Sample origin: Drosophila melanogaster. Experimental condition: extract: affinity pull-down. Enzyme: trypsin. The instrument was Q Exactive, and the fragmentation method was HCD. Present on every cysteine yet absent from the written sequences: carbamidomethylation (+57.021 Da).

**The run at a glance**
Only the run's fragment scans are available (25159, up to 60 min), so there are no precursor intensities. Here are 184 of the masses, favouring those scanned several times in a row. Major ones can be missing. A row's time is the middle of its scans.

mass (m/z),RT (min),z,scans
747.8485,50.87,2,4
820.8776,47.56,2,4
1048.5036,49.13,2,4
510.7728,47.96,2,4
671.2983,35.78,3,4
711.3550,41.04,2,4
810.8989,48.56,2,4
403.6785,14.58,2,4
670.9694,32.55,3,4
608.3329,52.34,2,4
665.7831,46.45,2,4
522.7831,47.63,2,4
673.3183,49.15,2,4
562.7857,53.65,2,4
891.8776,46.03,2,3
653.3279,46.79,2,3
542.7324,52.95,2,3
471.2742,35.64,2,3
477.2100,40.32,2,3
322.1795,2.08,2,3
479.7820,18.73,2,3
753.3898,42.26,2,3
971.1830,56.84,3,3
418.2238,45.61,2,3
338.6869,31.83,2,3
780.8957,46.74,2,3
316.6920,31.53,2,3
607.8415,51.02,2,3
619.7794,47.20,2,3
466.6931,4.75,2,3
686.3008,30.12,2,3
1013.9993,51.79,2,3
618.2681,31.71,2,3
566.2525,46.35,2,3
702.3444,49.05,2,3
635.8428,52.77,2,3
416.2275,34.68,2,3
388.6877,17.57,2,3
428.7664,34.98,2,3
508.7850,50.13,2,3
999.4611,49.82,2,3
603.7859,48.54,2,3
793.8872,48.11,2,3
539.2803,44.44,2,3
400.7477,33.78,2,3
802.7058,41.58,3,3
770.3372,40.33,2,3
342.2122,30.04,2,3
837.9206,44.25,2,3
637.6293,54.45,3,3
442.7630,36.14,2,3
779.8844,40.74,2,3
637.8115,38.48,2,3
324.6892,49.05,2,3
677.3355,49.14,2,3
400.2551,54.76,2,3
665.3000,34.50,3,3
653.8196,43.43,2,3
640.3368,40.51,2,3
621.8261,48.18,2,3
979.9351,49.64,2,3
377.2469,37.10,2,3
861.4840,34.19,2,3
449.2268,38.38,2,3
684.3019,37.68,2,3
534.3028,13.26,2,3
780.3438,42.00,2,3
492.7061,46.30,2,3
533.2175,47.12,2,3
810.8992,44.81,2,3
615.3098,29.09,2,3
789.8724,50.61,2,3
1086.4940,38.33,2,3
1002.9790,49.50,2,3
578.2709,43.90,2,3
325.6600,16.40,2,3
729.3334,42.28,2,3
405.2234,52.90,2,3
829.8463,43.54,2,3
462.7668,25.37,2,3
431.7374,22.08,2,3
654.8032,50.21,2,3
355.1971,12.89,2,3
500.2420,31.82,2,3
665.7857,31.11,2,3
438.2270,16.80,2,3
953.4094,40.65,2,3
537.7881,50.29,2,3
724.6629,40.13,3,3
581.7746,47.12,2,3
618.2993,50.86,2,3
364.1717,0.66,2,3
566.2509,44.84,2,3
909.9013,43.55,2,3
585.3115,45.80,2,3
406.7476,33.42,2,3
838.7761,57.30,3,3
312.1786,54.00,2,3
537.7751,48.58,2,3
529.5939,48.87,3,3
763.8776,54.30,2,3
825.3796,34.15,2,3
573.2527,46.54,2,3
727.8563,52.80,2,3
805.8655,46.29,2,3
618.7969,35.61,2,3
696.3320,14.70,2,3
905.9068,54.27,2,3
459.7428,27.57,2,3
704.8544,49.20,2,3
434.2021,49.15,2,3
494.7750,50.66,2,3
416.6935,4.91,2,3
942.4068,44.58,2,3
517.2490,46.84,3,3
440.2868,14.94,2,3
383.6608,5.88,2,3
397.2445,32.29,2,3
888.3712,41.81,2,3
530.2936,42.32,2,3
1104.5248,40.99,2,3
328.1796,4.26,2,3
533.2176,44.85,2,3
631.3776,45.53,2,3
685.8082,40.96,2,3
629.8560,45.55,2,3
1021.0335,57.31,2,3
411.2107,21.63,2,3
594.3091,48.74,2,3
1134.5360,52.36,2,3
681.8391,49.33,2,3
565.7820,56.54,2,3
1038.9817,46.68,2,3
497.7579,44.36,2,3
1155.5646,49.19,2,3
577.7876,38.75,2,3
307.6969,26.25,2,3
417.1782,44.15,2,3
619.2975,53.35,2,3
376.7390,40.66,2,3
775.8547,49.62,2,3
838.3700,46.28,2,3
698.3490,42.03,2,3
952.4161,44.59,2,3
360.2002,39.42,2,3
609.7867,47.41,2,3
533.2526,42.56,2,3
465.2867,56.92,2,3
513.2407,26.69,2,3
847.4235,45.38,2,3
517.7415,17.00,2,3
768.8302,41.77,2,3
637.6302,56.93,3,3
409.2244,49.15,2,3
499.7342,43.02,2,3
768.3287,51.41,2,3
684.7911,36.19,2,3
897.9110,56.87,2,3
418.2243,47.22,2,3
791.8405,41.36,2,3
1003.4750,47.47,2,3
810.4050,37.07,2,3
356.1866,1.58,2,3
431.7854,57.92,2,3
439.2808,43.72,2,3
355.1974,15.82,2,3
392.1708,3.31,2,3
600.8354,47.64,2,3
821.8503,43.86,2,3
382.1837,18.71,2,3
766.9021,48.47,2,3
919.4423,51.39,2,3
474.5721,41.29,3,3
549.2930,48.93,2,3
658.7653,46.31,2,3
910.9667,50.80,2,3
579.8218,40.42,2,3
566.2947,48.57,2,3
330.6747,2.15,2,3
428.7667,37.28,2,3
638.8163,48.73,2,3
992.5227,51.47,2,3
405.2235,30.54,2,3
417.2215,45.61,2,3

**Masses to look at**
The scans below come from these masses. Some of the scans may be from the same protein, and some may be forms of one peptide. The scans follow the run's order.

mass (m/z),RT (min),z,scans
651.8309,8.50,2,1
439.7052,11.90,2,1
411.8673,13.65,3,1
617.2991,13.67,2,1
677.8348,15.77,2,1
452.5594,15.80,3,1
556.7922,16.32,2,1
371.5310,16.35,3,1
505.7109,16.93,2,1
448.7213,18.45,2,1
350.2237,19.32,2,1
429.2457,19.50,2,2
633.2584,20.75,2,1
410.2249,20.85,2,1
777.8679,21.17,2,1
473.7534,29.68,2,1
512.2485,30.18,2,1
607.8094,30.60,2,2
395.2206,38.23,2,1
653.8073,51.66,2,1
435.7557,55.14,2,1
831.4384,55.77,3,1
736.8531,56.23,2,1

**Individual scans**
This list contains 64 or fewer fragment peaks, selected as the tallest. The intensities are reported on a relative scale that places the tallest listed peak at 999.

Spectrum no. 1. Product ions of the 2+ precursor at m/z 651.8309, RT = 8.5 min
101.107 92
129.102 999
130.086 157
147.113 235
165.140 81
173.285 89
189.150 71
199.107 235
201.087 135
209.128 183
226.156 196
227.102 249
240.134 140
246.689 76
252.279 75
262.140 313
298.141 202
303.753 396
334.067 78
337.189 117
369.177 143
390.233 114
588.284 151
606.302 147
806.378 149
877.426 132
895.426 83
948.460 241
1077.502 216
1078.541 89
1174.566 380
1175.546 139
Rank 1: KPEAAAESEKDK 99%
Fragment assignments: 129.102 y1-H2O, 1174.566 y11, 262.140 y2, 227.102 internal PE, 948.460 y9, 199.107 internal PE-CO, 147.113 y1, 1077.502 y10, 298.141 internal PEA, 226.156 b2, 209.128 b2-NH3, 130.086 y1-NH3, 806.378 y7, 606.302 y5, 369.177 internal PEAA, 201.087 internal EA, 877.426 y8, 337.189 b3-H2O, 390.233 y3, 101.107 a1, 895.426 b9-H2O

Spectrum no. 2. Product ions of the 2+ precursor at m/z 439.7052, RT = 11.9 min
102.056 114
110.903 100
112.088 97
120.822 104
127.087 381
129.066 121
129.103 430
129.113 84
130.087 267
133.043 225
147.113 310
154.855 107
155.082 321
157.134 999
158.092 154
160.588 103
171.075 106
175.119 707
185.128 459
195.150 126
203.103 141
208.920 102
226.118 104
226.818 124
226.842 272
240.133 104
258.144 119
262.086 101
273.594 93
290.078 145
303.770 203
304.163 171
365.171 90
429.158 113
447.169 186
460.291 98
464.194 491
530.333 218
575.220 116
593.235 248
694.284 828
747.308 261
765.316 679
Rank 1: LATECER 99%
Fragment assignments: 157.134 a2, 694.284 y5, 175.119 y1, 765.316 y6, 464.194 y3, 185.128 b2, 747.308 y6-H2O, 593.235 y4, 133.043 immonium C(cam), 447.169 y3-NH3, 304.163 y2, 158.092 y1-NH3, 575.220 y4-H2O, 102.056 immonium E, 112.088 immonium R-NH3, 129.113 immonium R

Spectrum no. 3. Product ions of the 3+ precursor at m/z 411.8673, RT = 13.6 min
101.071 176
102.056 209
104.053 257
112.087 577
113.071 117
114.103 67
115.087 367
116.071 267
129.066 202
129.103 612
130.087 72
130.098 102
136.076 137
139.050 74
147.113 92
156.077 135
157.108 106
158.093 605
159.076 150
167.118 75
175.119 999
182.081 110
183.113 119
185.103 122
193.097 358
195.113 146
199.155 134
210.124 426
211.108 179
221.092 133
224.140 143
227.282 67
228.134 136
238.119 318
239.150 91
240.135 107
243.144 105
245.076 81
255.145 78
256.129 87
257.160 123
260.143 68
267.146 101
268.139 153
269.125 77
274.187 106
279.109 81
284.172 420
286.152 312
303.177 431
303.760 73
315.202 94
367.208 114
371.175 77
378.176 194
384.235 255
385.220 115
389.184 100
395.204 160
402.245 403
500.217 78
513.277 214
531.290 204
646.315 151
Rank 1: MKEAQDEVQR 99%
Fragment assignments: 175.119 y1, 158.093 y1-NH3, 112.087 immonium R-NH3, 303.177 y2, 402.245 y3, 286.152 y2-NH3, 104.053 immonium M, 384.235 y3-H2O, 513.277 y4-H2O, 102.056 immonium E, 531.290 y4, 101.071 immonium Q, 646.315 y5, 385.220 y3-NH3, 157.108 y1-H2O, 389.184 b3, 371.175 b3-H2O, 260.143 b2

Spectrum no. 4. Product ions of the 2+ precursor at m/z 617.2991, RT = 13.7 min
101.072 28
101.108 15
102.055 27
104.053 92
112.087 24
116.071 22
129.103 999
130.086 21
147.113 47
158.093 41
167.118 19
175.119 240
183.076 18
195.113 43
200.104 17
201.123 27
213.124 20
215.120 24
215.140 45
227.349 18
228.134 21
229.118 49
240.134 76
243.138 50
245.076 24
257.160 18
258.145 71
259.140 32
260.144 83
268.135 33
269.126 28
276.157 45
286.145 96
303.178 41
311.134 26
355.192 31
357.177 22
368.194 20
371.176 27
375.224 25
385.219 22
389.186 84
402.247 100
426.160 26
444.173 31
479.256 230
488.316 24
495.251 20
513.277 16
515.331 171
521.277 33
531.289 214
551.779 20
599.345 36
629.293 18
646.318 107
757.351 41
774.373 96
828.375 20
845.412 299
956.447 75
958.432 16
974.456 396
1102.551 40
The same neutral mass as scan 3, at another charge and at about the same time. The peaks in common include that scan's b2, b3, y1, y2, y3, y4 and y5.
Rank 1: MKEAQDEVQR 99%
Fragment assignments: 974.456 y8, 845.412 y7, 175.119 y1, 531.289 y4, 646.318 y5, 402.247 y3, 774.373 y6, 104.053 immonium M, 389.186 b3, 260.144 b2, 240.134 internal KE-H2O, 956.447 y8-H2O, 258.145 internal KE, 229.118 internal EV, 158.093 y1-NH3, 303.178 y2, 757.351 y6-NH3, 1102.551 y9, 444.173 internal EAQD, 101.072 immonium Q, 102.055 immonium E, 371.176 b3-H2O, 201.123 internal EV-CO, 112.087 immonium R-NH3, 245.076 internal DE, 357.177 internal EVQ, 385.219 y3-NH3, 228.134 internal VQ, 551.779 y9++, 629.293 y5-NH3, 200.104 internal AQ, 513.277 y4-H2O, 101.108 immonium K

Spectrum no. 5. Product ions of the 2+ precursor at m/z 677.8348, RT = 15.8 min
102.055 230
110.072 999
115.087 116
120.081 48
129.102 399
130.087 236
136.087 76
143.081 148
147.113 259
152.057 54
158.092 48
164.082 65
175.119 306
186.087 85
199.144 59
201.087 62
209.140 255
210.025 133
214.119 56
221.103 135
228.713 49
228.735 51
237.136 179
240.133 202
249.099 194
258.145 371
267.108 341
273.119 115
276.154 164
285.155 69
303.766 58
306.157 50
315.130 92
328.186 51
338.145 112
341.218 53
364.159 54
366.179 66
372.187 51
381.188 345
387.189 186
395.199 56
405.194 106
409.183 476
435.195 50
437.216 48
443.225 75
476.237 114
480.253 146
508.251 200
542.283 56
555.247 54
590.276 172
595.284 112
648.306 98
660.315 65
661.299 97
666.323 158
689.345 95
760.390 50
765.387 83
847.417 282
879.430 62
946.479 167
Rank 1: AAEHVSAVNAEEK 99%
Fragment assignments: 110.072 immonium H, 409.183 b4, 129.102 y1-H2O, 258.145 y2-H2O, 381.188 a4, 267.108 internal EH, 847.417 y8, 147.113 y1, 209.140 internal HV-CO, 130.087 y1-NH3, 102.055 immonium E, 508.251 b5, 249.099 internal EH-H2O, 387.189 y3-H2O, 237.136 internal HV, 590.276 y5, 946.479 y9, 276.154 y2, 666.323 b7, 143.081 b2, 480.253 a5, 115.087 a2, 476.237 y4, 338.145 internal AEH, 595.284 b6, 405.194 y3, 648.306 b7-H2O, 689.345 y6, 315.130 internal NAE, 186.087 internal NA, 765.387 b8, 285.155 internal AVN, 366.179 internal EHV, 879.430 b9, 201.087 internal AE, 542.283 y10++, 214.119 internal VN, 372.187 y7-NH3++, 760.390 y7, 158.092 internal NA-CO, 437.216 internal AEHV

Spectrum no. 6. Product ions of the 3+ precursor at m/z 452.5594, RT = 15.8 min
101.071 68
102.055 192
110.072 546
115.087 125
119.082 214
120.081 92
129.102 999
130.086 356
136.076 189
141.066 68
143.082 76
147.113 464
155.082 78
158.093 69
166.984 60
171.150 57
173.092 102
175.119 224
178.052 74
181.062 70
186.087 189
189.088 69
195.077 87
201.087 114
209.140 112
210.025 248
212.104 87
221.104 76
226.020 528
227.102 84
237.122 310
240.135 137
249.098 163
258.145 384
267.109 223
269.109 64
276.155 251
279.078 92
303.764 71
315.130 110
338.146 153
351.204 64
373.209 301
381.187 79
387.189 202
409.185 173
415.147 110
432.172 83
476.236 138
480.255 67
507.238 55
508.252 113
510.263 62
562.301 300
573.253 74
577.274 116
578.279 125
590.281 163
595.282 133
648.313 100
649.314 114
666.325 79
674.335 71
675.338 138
Rank 1: AAEHVSAVNAEEK as its M+1 isotope 99%
Fragment assignments: 129.102 y1-H2O, 110.072 immonium H, 147.113 y1, 258.145 y2-H2O, 130.086 y1-NH3, 276.155 y2, 387.189 y3-H2O, 102.055 immonium E, 409.185 b4, 590.281 y5, 338.146 internal AEH, 476.236 y4, 595.282 b6, 115.087 a2, 578.279 b6-H2O iso1, 577.274 b6-H2O, 649.314 b7-H2O iso1, 508.252 b5, 315.130 internal NAE, 648.313 b7-H2O, 666.325 b7, 381.187 a4, 143.082 b2, 573.253 y5-NH3, 480.255 a5

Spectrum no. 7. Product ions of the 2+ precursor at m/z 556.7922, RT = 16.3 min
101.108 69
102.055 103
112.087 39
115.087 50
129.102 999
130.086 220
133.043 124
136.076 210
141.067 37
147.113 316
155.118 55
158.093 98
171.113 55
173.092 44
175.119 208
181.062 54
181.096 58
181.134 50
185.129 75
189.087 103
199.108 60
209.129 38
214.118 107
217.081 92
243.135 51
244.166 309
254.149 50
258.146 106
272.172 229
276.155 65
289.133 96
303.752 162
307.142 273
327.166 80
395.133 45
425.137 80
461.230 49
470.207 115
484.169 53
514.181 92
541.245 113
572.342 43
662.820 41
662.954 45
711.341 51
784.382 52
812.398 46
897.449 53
Rank 1: KTATAVAYCK 99%
Fragment assignments: 129.102 y1-H2O, 147.113 y1, 307.142 y2, 130.086 y1-NH3, 136.076 immonium Y, 133.043 immonium C(cam), 470.207 y3, 541.245 y4, 289.133 y2-H2O, 101.108 a1, 812.398 y7, 572.342 b6

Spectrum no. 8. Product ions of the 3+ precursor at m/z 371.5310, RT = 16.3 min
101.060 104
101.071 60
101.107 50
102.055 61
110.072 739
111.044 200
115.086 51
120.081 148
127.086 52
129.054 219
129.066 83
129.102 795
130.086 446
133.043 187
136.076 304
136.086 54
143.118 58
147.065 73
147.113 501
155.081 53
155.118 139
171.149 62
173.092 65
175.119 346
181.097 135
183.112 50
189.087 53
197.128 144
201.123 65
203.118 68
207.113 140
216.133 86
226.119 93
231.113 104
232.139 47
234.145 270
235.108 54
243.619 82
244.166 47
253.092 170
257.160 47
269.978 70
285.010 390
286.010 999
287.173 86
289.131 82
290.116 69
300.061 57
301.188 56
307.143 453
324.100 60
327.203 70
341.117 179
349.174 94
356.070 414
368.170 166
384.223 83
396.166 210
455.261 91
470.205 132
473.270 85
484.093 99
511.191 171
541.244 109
The same neutral mass as scan 7, at another charge and at about the same time. Recurring here: that scan's y1, y2, y3 and y4.
Rank 1: KTATAVAYCK 99%
Fragment assignments: 129.102 y1-H2O, 147.113 y1, 307.143 y2, 130.086 y1-NH3, 136.076 immonium Y, 133.043 immonium C(cam), 470.205 y3, 541.244 y4, 455.261 b5-H2O, 473.270 b5, 384.223 b4-H2O, 289.131 y2-H2O, 290.116 y2-NH3, 301.188 b3, 101.107 a1

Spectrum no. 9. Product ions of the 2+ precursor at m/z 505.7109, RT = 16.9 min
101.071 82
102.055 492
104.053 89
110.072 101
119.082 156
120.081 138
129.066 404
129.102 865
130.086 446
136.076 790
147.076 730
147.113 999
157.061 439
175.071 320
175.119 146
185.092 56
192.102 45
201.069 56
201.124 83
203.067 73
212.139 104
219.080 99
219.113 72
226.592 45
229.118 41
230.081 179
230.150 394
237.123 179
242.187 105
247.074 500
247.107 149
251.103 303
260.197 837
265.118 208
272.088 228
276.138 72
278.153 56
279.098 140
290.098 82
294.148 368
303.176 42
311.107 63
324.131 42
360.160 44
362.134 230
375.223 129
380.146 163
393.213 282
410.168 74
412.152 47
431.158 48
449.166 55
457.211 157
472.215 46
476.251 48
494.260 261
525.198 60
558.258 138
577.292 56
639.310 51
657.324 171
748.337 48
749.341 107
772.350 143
Rank 1: SSDYTYM(+15.99)K 99%
Fragment assignments: 147.113 y1, 129.102 y1-H2O, 136.076 immonium Y, 147.076 a2, 130.086 y1-NH3, 157.061 b2-H2O, 230.150 y2-CH4SO, 294.148 y2, 175.071 b2, 393.213 y3-CH4SO, 494.260 y4-CH4SO, 362.134 internal DYT-H2O, 272.088 b3-H2O, 657.324 y5-CH4SO, 380.146 internal DYT, 457.211 y3, 772.350 y6-CH4SO, 558.258 y4, 104.053 immonium M, 290.098 b3, 410.168 y6-NH3++, 276.138 y2-H2O, 412.152 internal TYM(+15.99)

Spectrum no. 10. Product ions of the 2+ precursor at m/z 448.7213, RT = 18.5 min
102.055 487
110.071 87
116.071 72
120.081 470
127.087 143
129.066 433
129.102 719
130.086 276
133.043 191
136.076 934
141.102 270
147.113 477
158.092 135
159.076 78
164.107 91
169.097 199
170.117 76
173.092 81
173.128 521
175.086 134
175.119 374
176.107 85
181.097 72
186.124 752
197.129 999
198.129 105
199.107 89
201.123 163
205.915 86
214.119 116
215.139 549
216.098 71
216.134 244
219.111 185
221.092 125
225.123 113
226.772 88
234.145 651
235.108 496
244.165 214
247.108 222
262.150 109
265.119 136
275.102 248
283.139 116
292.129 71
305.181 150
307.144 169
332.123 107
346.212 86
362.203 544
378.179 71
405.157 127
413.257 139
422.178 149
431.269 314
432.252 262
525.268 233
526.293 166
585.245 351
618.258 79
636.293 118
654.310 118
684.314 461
Rank 1: EIEYGASK 99%
Fragment assignments: 136.076 immonium Y, 129.102 y1-H2O, 234.145 y2, 215.139 a2, 362.203 y4, 102.055 a1, 147.113 y1, 130.086 y1-NH3, 216.134 y2-H2O, 525.268 y5, 305.181 y3, 654.310 y6, 636.293 y6-H2O, 225.123 b2-H2O, 173.092 y4-NH3++, 292.129 internal YGA, 216.098 internal GAS

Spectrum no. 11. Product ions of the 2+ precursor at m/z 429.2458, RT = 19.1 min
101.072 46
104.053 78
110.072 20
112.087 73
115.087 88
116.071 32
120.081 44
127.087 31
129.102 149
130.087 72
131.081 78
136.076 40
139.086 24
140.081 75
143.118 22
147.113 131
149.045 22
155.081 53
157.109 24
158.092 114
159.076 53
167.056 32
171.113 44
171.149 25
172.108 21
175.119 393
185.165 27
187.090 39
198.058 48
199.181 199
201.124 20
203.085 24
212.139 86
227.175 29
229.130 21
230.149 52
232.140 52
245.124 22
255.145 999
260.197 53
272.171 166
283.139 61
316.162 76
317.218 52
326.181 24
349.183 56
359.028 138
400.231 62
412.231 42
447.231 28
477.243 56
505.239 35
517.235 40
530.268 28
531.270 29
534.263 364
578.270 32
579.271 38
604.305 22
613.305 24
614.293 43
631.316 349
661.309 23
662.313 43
Rank 1: ILPGQSSR 99%
Fragment assignments: 175.119 y1, 534.263 y5, 631.316 y6, 199.181 a2, 158.092 y1-NH3, 316.162 y6++, 112.087 immonium R-NH3, 283.139 internal PGQ, 477.243 y4, 349.183 y3, 101.072 immonium Q, 614.293 y6-NH3, 517.235 y5-NH3, 227.175 b2, 613.305 y6-H2O, 157.109 y1-H2O, 245.124 y2-NH3

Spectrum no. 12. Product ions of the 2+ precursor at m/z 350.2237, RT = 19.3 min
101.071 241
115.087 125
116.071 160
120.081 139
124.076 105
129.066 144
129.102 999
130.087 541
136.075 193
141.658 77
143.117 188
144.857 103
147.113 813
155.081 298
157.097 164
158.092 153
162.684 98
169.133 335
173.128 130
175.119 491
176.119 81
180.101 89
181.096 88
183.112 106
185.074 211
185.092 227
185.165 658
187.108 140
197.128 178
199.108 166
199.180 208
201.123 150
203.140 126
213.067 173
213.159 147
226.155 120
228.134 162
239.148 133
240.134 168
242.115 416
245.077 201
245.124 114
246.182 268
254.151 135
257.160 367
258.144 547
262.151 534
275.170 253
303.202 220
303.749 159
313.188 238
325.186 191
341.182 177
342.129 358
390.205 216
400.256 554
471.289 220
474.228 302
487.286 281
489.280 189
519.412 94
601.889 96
Rank 1: IVSPGVK 95%
Fragment assignments: 129.102 y1-H2O, 147.113 y1, 185.165 a2, 400.256 y4, 130.087 y1-NH3, 242.115 internal SPG, 487.286 y5, 246.182 y2, 303.202 y3, 341.182 internal VSPG, 213.159 b2, 254.151 internal PGV

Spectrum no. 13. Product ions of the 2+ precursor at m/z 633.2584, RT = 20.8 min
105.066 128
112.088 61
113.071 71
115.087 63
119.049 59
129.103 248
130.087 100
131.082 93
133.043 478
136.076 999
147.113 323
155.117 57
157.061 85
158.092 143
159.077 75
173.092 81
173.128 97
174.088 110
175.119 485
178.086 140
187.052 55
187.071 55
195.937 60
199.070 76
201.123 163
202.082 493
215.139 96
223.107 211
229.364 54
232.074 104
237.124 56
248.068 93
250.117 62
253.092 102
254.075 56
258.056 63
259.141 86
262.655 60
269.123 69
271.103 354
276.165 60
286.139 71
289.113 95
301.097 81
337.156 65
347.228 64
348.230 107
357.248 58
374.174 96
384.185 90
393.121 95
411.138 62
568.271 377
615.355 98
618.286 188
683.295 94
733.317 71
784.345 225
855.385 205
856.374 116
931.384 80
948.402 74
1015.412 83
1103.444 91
Rank 1: YSCATDTYER 95%
Fragment assignments: 136.076 immonium Y, 175.119 y1, 133.043 immonium C(cam), 568.271 y4, 784.345 y6, 223.107 a2, 855.385 y7, 158.092 y1-NH3, 393.121 b3-H2O, 683.295 y5, 1015.412 y8, 411.138 b3, 112.088 immonium R-NH3

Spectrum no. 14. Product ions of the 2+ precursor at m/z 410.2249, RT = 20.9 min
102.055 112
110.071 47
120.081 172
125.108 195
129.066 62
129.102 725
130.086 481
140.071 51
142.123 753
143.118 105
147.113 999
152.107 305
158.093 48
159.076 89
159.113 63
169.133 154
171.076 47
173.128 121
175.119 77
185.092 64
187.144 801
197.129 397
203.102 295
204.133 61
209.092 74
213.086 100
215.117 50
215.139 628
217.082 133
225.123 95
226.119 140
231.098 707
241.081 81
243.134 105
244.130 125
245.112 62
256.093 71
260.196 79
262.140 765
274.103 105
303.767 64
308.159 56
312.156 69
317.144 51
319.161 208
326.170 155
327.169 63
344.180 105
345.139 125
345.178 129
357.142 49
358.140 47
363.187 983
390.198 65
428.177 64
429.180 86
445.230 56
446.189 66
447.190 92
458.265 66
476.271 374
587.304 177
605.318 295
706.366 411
Rank 1: LTEITDK 99%
Fragment assignments: 147.113 y1, 363.187 y3, 187.144 a2, 262.140 y2, 129.102 y1-H2O, 231.098 internal TE, 215.139 b2, 130.086 y1-NH3, 706.366 y6, 197.129 b2-H2O, 476.271 y4, 605.318 y5, 203.102 internal TE-CO, 587.304 y5-H2O, 326.170 b3-H2O, 217.082 internal TD, 345.178 y3-H2O, 244.130 y2-H2O, 102.055 immonium E, 243.134 internal EI, 344.180 b3, 213.086 internal TE-H2O, 225.123 internal EI-H2O, 458.265 y4-H2O, 245.112 y2-NH3, 445.230 internal TEIT

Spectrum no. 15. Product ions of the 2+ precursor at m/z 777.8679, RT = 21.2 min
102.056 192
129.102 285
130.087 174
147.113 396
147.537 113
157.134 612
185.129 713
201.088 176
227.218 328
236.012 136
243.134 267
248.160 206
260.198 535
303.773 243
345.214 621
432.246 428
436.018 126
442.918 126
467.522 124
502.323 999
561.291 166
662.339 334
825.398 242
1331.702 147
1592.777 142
Rank 1: LAESSNQYTESPTK 99%
Fragment assignments: 185.129 b2, 345.214 y3, 157.134 a2, 432.246 y4, 147.113 y1, 662.339 y6, 129.102 y1-H2O, 825.398 y7, 248.160 y2, 102.056 immonium E, 201.088 internal AE, 130.087 y1-NH3, 561.291 y5

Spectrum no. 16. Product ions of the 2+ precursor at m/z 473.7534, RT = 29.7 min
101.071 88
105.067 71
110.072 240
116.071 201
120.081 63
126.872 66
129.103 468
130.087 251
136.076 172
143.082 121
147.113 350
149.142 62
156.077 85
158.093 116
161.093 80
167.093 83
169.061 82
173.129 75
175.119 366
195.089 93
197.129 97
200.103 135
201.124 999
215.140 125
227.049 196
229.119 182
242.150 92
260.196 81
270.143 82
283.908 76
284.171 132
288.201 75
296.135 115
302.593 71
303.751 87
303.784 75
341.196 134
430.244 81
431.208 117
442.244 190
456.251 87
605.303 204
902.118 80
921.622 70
Rank 1: DLIYTGHK 99%
Fragment assignments: 201.124 a2, 129.103 y1-H2O, 147.113 y1, 130.087 y1-NH3, 110.072 immonium H, 605.303 y5, 442.244 y4, 229.119 b2, 136.076 immonium Y, 341.196 y3, 284.171 y2, 296.135 internal TGH, 195.089 internal GH, 167.093 internal GH-CO

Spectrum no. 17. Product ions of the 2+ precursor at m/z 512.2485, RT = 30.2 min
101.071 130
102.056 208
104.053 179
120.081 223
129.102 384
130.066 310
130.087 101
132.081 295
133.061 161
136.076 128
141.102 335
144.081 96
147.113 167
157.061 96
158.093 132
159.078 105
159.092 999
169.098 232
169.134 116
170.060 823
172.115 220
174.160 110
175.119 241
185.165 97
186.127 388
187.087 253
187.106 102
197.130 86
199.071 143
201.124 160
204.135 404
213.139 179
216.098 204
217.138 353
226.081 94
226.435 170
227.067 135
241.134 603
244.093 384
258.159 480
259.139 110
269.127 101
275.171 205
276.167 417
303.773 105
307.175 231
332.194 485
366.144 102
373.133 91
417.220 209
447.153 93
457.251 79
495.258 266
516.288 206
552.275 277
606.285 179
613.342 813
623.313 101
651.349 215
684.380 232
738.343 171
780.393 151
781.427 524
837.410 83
Rank 1: WVDQYGAGK 99%
Fragment assignments: 159.092 immonium W, 332.194 y4, 258.159 a2, 204.135 y2, 129.102 y1-H2O, 495.258 y5, 275.171 y3, 606.285 y6-NH3, 738.343 y7, 147.113 y1, 101.071 immonium Q, 136.076 immonium Y, 187.106 y2-NH3, 623.313 y6, 130.087 y1-NH3, 837.410 y8

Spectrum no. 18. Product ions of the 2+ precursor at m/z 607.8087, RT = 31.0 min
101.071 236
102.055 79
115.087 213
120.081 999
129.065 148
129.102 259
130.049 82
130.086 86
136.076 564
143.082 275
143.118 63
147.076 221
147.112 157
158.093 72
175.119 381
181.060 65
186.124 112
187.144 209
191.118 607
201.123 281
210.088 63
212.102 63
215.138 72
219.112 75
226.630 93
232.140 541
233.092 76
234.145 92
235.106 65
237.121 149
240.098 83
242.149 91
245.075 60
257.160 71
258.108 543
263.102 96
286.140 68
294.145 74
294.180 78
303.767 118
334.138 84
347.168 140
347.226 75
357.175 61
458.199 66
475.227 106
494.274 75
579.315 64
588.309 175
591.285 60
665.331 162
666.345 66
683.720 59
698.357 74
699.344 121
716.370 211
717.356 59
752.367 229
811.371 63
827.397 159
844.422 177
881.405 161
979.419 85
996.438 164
Rank 1: AADLQQLQN(+0.98)GR 99%
Fragment assignments: 258.108 b3, 232.140 y2, 175.119 y1, 143.082 b2, 101.071 immonium Q, 115.087 a2, 716.370 y6, 844.422 y7, 588.309 y5, 827.397 y7-NH3, 347.168 y3, 699.344 y6-NH3, 475.227 y4, 240.098 b3-H2O, 158.093 y1-NH3, 458.199 y4-NH3, 357.175 internal DLQ

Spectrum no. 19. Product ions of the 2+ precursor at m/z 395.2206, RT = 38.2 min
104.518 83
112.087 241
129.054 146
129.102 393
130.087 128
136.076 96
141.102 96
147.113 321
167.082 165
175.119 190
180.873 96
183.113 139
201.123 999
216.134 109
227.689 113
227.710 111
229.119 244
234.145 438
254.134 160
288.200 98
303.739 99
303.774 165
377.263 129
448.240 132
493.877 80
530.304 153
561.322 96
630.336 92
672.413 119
Rank 1: DLLDVSK 80%
Fragment assignments: 201.123 a2, 234.145 y2, 129.102 y1-H2O, 147.113 y1, 229.119 b2, 448.240 y4, 130.087 y1-NH3, 216.134 y2-H2O, 561.322 y5

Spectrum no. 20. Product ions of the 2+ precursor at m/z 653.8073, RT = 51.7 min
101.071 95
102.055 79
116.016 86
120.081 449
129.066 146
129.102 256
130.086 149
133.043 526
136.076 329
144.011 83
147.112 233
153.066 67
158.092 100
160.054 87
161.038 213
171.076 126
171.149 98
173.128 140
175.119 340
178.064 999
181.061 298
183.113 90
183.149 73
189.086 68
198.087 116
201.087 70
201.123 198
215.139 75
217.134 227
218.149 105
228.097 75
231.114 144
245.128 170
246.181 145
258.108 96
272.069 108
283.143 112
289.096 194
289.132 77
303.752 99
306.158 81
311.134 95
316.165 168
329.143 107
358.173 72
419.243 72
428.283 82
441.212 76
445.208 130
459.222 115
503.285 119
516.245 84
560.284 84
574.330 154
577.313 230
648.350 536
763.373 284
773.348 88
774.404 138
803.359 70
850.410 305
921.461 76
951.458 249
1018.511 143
Rank 1: CQPFAEAGAEVK 99%
Fragment assignments: 133.043 a1, 120.081 immonium F, 129.102 y1-H2O, 147.112 y1, 289.096 b2, 316.165 internal PFA, 574.330 y6, 130.086 y1-NH3, 246.181 y2, 1018.511 y10, 774.404 y8, 445.208 internal PFAE, 503.285 y5, 272.069 b2-NH3, 329.143 internal AEAG, 258.108 internal EAG, 101.071 immonium Q, 516.245 internal PFAEA, 102.055 immonium E, 921.461 y9

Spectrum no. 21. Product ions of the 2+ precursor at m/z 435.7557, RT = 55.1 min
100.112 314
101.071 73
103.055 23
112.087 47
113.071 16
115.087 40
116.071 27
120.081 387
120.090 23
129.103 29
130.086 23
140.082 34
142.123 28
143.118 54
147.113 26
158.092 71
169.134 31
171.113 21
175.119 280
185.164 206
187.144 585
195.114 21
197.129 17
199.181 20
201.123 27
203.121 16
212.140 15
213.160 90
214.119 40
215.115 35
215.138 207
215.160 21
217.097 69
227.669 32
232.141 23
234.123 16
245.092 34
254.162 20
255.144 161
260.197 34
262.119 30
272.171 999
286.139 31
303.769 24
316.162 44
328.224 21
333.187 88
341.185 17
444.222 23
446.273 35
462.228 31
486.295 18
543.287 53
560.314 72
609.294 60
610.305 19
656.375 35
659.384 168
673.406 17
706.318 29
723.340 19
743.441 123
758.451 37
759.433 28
Rank 1: TLLVGDPR 95%
Fragment assignments: 272.171 y2, 187.144 a2, 175.119 y1, 215.138 b2, 185.164 internal LV-CO, 255.144 y2-NH3, 213.160 internal LV, 158.092 y1-NH3, 543.287 y5, 112.087 immonium R-NH3, 656.375 y6, 444.222 y4, 328.224 b3, 254.162 y2-H2O, 197.129 b2-H2O

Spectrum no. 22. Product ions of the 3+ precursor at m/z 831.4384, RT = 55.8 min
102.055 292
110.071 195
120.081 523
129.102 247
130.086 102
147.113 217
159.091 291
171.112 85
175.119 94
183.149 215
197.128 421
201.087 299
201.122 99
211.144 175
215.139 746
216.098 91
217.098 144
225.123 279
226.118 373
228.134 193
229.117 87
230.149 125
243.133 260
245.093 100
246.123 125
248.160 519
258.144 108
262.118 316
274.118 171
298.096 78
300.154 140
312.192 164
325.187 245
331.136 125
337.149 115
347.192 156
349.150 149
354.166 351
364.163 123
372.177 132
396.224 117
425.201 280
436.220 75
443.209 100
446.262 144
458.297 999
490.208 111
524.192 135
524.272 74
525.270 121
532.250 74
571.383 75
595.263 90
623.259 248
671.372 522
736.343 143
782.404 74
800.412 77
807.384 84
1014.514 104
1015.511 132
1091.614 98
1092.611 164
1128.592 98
Rank 1: ELEAVVPEHCVIATNTSAIPITK 90%
Fragment assignments: 458.297 y4, 215.139 a2, 248.160 y2, 354.166 b3-H2O, 102.055 a1, 425.201 b4-H2O, 225.123 b2-H2O, 243.133 b2, 623.259 internal PEHCV, 129.102 y1-H2O, 147.113 y1, 110.071 immonium H, 312.192 internal PIT, 736.343 internal PEHCVI, 300.154 internal EAV, 524.192 internal PEHC, 372.177 b3, 230.149 y2-H2O, 364.163 internal PEH, 130.086 y1-NH3, 443.209 b4, 571.383 y5, 524.272 b5-H2O

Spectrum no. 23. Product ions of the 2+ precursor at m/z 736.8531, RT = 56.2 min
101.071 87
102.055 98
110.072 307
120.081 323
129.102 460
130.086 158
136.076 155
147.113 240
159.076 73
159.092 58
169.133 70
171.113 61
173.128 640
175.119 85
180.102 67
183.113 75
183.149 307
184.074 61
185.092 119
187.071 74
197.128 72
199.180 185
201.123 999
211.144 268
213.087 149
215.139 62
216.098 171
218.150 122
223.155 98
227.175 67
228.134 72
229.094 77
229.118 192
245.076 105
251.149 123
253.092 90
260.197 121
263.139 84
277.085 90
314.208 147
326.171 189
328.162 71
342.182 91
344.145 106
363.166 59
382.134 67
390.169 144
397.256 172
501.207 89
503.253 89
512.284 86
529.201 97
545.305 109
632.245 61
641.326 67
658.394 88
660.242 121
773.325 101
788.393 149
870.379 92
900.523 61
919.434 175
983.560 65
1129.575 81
Rank 1: VEDPLMFEDHIK 90%
Fragment assignments: 201.123 a2, 129.102 y1-H2O, 120.081 immonium F, 110.072 immonium H, 147.113 y1, 229.118 b2, 326.171 internal DPL, 919.434 y7, 397.256 y3, 130.086 y1-NH3, 788.393 y6, 260.197 y2, 344.145 b3, 102.055 immonium E, 529.201 internal FEDH, 342.182 internal PLM, 512.284 y4, 1129.575 y9, 641.326 y5, 382.134 internal EDH

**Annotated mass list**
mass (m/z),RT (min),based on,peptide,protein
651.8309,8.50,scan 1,KPEAAAESEKDK,Rtnl1
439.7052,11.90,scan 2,LATECER,Khc
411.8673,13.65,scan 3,MKEAQDEVQR,Calr
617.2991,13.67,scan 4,MKEAQDEVQR,Calr
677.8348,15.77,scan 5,AAEHVSAVNAEEK,Khc
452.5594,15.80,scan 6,AAEHVSAVNAEEK as its M+1 isotope,Khc
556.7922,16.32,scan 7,KTATAVAYCK,RpS16
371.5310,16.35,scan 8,KTATAVAYCK,RpS16
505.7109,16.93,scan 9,SSDYTYM(+15.99)K,Lsp1beta
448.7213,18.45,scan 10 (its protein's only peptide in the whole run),EIEYGASK,Cpr97Eb (rests on one peptide)
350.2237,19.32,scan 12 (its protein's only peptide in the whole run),IVSPGVK,TotA (rests on one peptide)
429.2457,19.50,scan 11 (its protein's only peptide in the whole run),ILPGQSSR,"Uncharacterized protein, isoform B (M9NE98) (rests on one peptide)"
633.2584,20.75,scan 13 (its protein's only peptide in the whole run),YSCATDTYER,Pngl (rests on one peptide)
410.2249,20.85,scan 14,LTEITDK,Rtnl1
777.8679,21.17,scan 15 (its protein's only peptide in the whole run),LAESSNQYTESPTK,Sccpdh1 (rests on one peptide)
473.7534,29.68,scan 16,DLIYTGHK,Ndf
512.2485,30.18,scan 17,WVDQYGAGK,Mtpalpha
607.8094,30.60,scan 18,AADLQQLQN(+0.98)GR,"Enoyl-CoA delta isomerase 1, mitochondrial (Q9VL68)"
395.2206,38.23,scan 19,DLLDVSK (uncertain),"Khc, if the peptide is right"
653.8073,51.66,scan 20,CQPFAEAGAEVK,Ndf
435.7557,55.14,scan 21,TLLVGDPR,RpS16
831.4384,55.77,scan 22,ELEAVVPEHCVIATNTSAIPITK,Mtpalpha
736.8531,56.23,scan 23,VEDPLMFEDHIK,Lsp1beta

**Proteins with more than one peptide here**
- Scans 1 and 14: 2 peptides of Reticulon-like protein (Rtnl1, E1JHT6). These scans cover residues 579-585 and 596-607 of its 607 residues.
- Scans 2, 5 and 6: 2 peptides of Kinesin heavy chain (Khc, P17210). These scans cover residues 437-443 and 700-712 of its 975 residues. Scan 19 may belong here too.
- Scans 7, 8 and 21: 2 peptides of Small ribosomal subunit protein uS9 (RpS16, Q9W237). These scans cover residues 19-28 and 120-127 of its 148 residues.
- Scans 9 and 23: 2 peptides of Larval serum protein 1 beta chain (Lsp1beta, P11996). These scans cover residues 46-57 and 213-220 of its 789 residues.
- Scans 16 and 20: 2 peptides of Cytokine-like nuclear factor N-PAC (Ndf, Q8T079). These scans cover residues 333-340 and 351-362 of its 602 residues.
- Scans 17 and 22: 2 peptides of Trifunctional enzyme subunit alpha, mitochondrial (Mtpalpha, Q9V397). These scans cover residues 473-495 and 733-741 of its 783 residues.